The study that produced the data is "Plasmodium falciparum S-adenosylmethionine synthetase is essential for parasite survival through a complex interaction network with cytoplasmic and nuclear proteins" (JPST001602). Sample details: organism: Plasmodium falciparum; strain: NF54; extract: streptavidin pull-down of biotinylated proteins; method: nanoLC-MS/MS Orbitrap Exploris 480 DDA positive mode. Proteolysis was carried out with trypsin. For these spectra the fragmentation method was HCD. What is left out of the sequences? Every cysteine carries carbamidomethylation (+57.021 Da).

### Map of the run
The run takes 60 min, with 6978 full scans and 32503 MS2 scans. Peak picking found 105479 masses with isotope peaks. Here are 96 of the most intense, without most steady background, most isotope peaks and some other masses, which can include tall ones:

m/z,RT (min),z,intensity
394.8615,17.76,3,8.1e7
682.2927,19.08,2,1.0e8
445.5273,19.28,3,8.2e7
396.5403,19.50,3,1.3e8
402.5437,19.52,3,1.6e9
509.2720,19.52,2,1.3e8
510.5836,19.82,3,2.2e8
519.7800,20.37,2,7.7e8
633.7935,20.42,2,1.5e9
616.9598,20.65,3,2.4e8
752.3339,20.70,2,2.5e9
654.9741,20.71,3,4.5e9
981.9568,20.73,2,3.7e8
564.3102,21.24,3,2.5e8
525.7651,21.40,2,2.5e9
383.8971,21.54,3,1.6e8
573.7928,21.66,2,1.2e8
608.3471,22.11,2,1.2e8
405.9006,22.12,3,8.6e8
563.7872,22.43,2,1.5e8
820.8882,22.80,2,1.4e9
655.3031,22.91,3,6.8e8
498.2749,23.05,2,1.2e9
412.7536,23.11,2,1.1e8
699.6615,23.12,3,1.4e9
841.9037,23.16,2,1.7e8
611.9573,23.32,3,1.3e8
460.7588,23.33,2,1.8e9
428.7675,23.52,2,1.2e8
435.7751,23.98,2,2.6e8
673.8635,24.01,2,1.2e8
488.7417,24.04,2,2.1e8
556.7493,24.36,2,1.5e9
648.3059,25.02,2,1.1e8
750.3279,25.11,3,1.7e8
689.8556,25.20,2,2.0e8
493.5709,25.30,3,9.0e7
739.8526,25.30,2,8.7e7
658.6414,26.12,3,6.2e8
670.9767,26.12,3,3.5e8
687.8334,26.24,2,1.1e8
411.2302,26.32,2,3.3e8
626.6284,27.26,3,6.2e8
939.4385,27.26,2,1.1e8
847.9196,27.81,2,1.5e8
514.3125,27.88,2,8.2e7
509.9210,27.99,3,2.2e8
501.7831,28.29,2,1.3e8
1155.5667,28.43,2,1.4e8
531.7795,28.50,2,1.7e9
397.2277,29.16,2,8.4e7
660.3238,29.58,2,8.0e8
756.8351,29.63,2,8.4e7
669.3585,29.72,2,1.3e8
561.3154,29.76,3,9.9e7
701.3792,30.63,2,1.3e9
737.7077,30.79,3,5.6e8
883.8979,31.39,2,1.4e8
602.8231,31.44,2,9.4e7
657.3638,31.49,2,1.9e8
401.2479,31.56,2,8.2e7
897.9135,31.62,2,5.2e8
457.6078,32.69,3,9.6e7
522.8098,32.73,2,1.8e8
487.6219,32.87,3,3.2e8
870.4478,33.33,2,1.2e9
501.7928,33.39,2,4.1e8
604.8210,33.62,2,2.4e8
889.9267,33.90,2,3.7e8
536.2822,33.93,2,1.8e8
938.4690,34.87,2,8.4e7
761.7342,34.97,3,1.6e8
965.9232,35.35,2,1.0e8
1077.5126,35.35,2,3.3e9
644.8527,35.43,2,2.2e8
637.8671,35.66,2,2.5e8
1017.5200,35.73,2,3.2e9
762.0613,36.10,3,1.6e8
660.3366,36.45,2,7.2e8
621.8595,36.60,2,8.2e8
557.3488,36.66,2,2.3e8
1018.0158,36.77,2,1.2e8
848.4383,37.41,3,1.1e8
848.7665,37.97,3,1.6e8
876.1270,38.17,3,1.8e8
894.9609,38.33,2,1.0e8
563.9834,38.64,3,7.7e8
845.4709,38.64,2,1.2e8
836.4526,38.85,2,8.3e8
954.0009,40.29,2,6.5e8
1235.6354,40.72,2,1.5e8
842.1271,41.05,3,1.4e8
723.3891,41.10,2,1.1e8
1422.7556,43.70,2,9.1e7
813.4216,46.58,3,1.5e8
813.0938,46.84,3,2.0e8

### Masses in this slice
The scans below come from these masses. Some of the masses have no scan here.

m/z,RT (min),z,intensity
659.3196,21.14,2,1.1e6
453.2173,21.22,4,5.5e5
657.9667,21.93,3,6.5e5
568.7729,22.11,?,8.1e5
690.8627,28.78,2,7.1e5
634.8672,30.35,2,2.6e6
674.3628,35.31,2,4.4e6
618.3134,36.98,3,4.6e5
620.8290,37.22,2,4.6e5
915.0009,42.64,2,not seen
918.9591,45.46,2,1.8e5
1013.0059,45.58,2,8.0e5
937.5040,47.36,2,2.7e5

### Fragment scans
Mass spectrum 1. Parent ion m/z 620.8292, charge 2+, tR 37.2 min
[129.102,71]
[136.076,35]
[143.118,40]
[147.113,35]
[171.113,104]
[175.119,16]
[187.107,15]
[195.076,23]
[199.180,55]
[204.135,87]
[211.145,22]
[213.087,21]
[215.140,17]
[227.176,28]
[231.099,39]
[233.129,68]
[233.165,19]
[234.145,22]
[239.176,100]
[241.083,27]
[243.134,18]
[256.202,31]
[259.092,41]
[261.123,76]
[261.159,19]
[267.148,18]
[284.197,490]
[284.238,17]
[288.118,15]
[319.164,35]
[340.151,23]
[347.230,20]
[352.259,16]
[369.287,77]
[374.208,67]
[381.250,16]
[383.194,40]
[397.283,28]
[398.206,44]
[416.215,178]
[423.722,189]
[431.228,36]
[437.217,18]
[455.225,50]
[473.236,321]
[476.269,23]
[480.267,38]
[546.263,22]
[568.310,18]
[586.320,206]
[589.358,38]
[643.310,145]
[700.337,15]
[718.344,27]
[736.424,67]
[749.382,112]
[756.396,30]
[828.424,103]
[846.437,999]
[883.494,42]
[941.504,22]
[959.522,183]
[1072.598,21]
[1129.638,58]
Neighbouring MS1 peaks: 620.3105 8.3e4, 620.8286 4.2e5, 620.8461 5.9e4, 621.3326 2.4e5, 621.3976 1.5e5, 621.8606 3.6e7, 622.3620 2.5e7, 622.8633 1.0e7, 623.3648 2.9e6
Peak annotations:
147.113 y1
234.145 y2
347.230 y3
476.269 y4
589.358 y5
736.424 y6
883.494 y7
259.092 b2
129.102 y1-H2O
241.083 b2-H2O
340.151 b3-H2O
231.099 a2
Peptide matches:
- EEVFFIELSK (prob. 90%)

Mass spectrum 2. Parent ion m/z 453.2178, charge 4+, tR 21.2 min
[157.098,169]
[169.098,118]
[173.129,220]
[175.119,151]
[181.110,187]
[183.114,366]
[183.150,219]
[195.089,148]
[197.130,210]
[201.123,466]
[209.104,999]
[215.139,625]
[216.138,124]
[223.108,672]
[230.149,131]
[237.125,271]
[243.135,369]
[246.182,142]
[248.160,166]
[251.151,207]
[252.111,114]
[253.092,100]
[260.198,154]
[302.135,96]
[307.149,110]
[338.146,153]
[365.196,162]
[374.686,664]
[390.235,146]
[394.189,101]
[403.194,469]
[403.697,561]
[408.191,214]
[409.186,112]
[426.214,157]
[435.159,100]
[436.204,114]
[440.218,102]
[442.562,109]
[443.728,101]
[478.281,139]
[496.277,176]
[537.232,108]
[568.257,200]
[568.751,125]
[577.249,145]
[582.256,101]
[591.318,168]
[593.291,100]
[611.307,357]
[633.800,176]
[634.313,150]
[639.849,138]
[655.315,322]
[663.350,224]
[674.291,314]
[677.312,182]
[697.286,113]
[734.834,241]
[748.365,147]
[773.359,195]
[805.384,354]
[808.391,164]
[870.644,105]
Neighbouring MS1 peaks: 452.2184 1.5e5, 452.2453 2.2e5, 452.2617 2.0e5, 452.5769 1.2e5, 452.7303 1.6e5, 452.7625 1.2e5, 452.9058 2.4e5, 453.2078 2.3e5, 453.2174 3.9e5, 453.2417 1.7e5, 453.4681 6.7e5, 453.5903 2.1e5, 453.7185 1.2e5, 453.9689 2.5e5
Peak annotations:
307.149 y2
408.191 y3
537.232 y4
674.291 y5
773.359 y6
577.249 y9++
633.800 y10++
677.312 y11++
734.834 y12++
243.135 b2
568.257 y9-H2O++
568.751 y9-NH3++
215.139 a2
302.135 internal VDS
Peptide matches:
- LEVDSLENHVHETCK (prob. 99%)

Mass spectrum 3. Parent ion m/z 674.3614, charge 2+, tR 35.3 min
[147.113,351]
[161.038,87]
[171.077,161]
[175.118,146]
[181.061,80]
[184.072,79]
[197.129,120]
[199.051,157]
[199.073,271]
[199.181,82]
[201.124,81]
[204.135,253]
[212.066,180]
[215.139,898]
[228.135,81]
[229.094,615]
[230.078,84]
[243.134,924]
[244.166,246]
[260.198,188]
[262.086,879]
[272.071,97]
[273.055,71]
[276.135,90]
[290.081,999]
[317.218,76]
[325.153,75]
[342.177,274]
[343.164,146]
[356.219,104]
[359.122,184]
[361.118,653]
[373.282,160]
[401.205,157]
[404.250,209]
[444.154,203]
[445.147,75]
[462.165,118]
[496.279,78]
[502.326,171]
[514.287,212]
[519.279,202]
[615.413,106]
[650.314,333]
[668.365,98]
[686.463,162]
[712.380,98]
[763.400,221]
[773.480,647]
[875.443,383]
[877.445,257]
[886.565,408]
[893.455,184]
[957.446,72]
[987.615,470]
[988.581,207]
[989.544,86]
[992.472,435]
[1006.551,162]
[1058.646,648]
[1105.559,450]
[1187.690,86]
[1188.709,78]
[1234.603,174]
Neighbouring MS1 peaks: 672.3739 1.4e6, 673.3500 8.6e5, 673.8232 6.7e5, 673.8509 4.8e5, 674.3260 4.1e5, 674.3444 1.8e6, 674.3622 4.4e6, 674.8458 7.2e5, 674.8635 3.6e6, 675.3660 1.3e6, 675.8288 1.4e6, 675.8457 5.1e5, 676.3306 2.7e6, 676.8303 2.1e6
Peak annotations:
147.113 y1
260.198 y2
373.282 y3
502.326 y4
615.413 y5
773.480 y7
886.565 y8
987.615 y9
1058.646 y10
1187.690 y11
290.081 b2
361.118 b3
462.165 b4
272.071 b2-H2O
444.154 b4-H2O
957.446 b9-H2O
262.086 a2
401.205 internal SALE
Peptide matches:
- CEATLSALEIIK (prob. 90%)
Likely interfering peptide: IEIDNLMDSIGK/2 at m/z 674.34, with y2 204.135, b2 243.134, y3 317.218, b3 356.219, y4 404.250, y5 519.279, y7 763.400, y8 877.445, y9 992.472, y10 1105.559, y11 1234.603

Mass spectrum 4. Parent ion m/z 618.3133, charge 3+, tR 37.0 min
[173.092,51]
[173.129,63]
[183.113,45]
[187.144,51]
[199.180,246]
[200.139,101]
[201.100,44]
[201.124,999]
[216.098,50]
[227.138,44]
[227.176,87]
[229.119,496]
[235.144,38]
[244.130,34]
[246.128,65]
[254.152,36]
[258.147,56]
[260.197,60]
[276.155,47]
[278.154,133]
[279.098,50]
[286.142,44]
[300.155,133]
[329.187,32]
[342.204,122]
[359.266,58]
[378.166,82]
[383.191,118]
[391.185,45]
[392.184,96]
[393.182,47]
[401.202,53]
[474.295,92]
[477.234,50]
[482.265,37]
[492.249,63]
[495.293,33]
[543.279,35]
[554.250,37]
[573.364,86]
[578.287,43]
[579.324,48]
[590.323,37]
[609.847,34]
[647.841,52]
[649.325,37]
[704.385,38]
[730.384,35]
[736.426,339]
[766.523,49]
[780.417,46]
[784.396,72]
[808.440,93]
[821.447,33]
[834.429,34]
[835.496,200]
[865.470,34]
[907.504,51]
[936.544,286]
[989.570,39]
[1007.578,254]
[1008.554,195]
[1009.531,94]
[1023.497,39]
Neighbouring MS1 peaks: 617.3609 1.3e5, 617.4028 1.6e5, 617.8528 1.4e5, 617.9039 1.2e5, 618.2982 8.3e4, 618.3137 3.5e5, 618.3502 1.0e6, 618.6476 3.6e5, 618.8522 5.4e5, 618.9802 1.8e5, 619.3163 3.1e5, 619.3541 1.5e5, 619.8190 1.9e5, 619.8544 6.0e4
Peak annotations:
278.154 y2
393.182 y3
492.249 y4
647.841 y11++
704.385 y12++
784.396 y13++
286.142 b3
258.147 a3
Peptide matches:
- DGICLGEDKFLIVDMK (prob. 90%)
Likely interfering peptide: DLATVYVDVLK/2 at m/z 618.35, with b2 229.119, y2 260.197, b3 300.155, y3 359.266, b4 401.202, y4 474.295, y5 573.364, y6 736.426, y7 835.496, y8 936.544, y9 1007.578

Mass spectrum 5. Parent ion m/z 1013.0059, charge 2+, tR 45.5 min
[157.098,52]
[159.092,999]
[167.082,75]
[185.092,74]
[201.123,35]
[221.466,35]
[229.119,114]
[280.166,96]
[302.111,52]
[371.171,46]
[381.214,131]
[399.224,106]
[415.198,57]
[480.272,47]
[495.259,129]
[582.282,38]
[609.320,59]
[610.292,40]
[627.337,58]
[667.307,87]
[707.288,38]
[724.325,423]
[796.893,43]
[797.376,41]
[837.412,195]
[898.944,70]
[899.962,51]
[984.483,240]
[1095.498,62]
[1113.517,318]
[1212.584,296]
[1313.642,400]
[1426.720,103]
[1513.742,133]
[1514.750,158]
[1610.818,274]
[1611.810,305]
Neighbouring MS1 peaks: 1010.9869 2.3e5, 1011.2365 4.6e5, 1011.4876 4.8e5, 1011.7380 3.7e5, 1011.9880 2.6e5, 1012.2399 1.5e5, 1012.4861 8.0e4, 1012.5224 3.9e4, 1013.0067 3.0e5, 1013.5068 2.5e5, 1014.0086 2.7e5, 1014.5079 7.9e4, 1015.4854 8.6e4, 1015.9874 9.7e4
Peak annotations:
381.214 y3
495.259 y4
610.292 y5
667.307 y6
724.325 y7
837.412 y8
984.483 y9
1113.517 y10
1212.584 y11
1313.642 y12
1426.720 y13
1513.742 y14
1610.818 y15
898.944 y16++
229.119 b2
415.198 b3
707.288 y7-NH3
1095.498 y10-H2O
796.893 y15-H2O++
201.123 a2
157.098 internal PS-CO
167.082 internal PS-H2O
185.092 internal PS
371.171 internal WPS
399.224 internal PSLT
627.337 internal PSLTVE
159.092 imm. W
1514.750 y14 M+1
1611.810 y15 M+1
Peptide matches:
- LDWPSLTVEFLGGDNSFK (prob. 99%)

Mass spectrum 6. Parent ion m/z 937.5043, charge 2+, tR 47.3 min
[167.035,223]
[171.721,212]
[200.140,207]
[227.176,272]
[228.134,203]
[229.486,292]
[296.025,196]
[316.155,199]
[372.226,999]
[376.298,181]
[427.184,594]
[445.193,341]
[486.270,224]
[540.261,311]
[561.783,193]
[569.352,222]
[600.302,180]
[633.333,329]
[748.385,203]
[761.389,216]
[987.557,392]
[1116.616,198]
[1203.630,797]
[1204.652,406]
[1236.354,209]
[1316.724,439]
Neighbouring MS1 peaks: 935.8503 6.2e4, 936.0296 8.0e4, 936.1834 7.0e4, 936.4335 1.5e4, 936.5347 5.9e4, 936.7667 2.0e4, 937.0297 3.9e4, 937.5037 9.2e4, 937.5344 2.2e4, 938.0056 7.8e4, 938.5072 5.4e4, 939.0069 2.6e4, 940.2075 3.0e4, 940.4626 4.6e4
Peak annotations:
372.226 y3
486.270 y4
633.333 y5
761.389 y6
987.557 y8
1116.616 y9
1203.630 y10
1316.724 y11
445.193 b4
427.184 b4-H2O
540.261 b5-H2O
227.176 internal LL
Peptide matches:
- ESLDLLSELLQFNPQK (prob. 99%)

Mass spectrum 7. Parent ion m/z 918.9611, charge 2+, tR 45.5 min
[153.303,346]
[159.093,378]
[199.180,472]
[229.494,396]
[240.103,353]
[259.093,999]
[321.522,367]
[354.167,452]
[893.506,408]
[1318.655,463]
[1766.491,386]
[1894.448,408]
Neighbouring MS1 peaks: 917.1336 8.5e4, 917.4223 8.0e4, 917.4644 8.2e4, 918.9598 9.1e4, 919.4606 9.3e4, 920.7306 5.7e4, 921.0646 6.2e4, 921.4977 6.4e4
Peak annotations:
893.506 y7
1318.655 y10
259.093 b2
354.167 b3-H2O
Peptide matches:
- EELFDFYTILQQYK (prob. 60%)

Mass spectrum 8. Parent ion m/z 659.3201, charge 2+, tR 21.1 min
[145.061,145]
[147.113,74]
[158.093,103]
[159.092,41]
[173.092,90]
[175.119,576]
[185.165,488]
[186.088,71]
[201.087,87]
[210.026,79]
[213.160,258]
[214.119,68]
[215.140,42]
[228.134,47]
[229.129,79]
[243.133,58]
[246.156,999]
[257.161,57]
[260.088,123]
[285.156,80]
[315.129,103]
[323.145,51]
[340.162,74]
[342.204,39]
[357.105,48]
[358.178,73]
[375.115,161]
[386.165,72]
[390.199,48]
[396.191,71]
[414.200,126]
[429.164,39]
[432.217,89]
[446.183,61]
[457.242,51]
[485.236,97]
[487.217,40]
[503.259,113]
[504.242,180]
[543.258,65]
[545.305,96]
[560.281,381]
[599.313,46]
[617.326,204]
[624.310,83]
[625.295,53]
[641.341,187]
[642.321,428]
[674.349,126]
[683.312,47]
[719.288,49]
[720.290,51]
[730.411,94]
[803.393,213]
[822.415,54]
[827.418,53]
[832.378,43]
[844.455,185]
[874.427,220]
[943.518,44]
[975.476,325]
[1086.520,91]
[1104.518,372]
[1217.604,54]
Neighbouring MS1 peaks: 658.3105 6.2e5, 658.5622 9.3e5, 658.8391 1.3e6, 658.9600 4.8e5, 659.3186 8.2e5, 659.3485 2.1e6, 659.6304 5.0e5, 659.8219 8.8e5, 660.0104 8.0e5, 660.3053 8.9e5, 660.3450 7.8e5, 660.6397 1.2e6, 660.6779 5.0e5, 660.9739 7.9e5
Peak annotations:
147.113 y1
390.199 y3
504.242 y4
617.326 y5
730.411 y6
844.455 y7
943.518 y8
145.061 b2
260.088 b3
375.115 b4
487.217 y4-NH3
599.313 y5-H2O
357.105 b4-H2O
Peptide matches:
- SGDDVNLINNEK (prob. 99%)

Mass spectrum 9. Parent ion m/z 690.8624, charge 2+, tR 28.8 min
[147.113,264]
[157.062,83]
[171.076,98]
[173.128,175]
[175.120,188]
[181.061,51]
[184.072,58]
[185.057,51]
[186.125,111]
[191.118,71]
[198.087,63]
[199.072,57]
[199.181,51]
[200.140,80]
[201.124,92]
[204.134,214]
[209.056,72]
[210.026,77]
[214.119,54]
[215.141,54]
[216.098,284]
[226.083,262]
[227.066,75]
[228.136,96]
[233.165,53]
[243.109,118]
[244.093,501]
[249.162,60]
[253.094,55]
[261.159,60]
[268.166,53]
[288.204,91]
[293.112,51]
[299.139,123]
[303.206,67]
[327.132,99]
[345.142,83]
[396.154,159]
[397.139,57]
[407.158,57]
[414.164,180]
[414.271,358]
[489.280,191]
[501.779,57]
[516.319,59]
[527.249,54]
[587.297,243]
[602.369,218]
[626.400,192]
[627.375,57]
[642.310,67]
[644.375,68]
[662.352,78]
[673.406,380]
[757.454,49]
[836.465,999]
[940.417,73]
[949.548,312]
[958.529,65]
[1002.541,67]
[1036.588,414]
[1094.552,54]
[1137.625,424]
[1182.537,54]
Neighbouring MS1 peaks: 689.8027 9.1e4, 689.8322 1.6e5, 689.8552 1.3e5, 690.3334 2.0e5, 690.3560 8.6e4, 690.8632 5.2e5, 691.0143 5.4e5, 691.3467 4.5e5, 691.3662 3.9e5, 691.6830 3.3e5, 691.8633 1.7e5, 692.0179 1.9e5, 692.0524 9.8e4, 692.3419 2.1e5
Peak annotations:
175.120 y1
288.204 y2
489.280 y4
602.369 y5
673.406 y6
836.465 y7
949.548 y8
1036.588 y9
1137.625 y10
244.093 b2
345.142 b3
226.083 b2-H2O
227.066 b2-NH3
327.132 b3-H2O
414.164 b4-H2O
527.249 b5-H2O
216.098 a2
173.128 internal SI-CO
200.140 internal NI-CO
201.124 internal SI
228.136 internal NI
Peptide matches:
- NETSIYAISNIR (prob. 99%)

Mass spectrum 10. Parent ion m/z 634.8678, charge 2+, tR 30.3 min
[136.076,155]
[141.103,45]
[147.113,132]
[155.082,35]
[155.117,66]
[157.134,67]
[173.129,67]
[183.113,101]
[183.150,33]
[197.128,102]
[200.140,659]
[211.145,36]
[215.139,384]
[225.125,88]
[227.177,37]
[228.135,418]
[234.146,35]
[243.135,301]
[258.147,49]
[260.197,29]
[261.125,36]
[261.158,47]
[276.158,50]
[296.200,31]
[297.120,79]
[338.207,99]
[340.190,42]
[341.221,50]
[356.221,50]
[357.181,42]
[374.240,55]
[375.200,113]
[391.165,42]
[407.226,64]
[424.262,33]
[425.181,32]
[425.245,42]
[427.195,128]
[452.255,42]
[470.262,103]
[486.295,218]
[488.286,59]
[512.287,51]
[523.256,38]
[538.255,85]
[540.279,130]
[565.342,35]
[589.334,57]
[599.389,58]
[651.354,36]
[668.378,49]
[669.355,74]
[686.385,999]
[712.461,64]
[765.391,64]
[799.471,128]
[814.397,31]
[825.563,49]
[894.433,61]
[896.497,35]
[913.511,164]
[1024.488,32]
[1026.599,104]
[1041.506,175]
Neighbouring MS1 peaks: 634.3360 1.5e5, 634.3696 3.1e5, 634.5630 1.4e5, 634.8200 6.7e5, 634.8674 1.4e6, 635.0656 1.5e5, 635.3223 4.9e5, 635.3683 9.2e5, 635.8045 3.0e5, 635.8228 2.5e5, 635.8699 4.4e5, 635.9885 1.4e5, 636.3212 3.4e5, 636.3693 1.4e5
Peak annotations:
147.113 y1
260.197 y2
374.240 y3
488.286 y4
589.334 y5
686.385 y6
799.471 y7
913.511 y8
1026.599 y9
243.135 b2
356.221 b3
470.262 b4
668.378 y6-H2O
669.355 y6-NH3
225.125 b2-H2O
338.207 b3-H2O
452.255 b4-H2O
565.342 b5-H2O
215.139 a2
183.150 internal IP-CO
200.140 internal LN-CO
211.145 internal IP
227.177 internal LL
228.135 internal LN
341.221 internal LLN
427.195 internal PTNN
540.279 internal PTNNI
Peptide matches:
- ELLNIPTNNIK (prob. 99%)

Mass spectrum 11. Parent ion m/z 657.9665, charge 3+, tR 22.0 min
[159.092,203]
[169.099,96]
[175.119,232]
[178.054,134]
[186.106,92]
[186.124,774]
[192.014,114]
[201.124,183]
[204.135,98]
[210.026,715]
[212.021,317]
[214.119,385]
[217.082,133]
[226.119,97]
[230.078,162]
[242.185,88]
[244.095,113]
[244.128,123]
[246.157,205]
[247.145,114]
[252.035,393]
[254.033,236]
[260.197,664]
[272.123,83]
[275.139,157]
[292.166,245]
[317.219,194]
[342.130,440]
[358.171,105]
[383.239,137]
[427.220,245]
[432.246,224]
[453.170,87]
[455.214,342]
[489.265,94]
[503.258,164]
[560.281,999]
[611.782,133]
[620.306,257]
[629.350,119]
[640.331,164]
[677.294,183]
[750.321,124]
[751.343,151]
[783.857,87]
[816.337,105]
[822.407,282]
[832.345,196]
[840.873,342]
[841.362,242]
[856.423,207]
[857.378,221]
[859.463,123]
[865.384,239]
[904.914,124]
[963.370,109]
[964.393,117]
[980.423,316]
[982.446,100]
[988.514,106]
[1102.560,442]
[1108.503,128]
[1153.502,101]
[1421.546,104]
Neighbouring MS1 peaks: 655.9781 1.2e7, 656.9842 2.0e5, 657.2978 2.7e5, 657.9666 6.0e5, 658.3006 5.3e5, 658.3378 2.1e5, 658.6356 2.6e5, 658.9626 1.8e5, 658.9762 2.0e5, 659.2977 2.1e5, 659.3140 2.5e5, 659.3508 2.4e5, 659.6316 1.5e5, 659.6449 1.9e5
Peak annotations:
260.197 y2
489.265 y4
620.306 y5
751.343 y6
865.384 y7
980.423 y8
1108.503 y9
611.782 y10++
840.873 y14++
904.914 y15++
292.166 b2
750.321 b6
242.185 y2-H2O
832.345 y14-NH3++
275.139 b2-NH3
358.171 internal DNK
Peptide matches:
- YKDDLDNKDNMMNDIK (prob. 99%)

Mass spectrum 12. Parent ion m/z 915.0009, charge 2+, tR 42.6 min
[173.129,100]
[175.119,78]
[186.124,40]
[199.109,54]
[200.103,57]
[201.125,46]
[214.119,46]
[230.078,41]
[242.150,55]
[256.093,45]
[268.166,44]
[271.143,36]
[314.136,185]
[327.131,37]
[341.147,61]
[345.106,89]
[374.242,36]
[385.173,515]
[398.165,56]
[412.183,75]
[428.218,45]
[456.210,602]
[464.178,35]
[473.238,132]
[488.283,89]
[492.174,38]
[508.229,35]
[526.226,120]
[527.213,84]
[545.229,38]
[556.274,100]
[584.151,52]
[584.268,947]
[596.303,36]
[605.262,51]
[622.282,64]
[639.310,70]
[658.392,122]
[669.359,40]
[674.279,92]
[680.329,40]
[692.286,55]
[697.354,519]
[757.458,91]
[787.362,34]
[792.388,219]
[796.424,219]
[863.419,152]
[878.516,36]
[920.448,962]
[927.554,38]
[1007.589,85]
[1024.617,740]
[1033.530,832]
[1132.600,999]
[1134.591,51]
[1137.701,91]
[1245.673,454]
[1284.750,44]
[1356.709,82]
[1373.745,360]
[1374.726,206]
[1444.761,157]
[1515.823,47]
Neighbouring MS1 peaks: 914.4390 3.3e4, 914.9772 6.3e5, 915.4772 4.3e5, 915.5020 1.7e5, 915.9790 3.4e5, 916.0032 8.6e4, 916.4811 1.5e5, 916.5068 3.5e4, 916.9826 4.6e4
Peak annotations:
374.242 y3
488.283 y4
658.392 y6
757.458 y7
927.554 y9
1024.617 y10
1137.701 y11
1284.750 y12
201.125 b2
545.229 b6
692.286 b7
1007.589 y10-NH3
412.183 b5-H2O
527.213 b6-H2O
674.279 b7-H2O
787.362 b8-H2O
173.129 a2
Peptide matches:
- SLDGGDFLPGLVGLNNLK (prob. 99%)

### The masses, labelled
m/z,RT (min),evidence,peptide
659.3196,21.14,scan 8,SGDDVNLINNEK
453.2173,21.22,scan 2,LEVDSLENHVHETCK
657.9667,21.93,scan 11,YKDDLDNKDNMMNDIK
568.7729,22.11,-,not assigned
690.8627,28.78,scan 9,NETSIYAISNIR
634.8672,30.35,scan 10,ELLNIPTNNIK
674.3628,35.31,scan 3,CEATLSALEIIK
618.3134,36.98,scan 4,DGICLGEDKFLIVDMK
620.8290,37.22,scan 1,EEVFFIELSK
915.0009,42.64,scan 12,SLDGGDFLPGLVGLNNLK
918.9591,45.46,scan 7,EELFDFYTILQQYK (uncertain)
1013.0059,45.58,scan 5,LDWPSLTVEFLGGDNSFK
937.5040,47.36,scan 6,ESLDLLSELLQFNPQK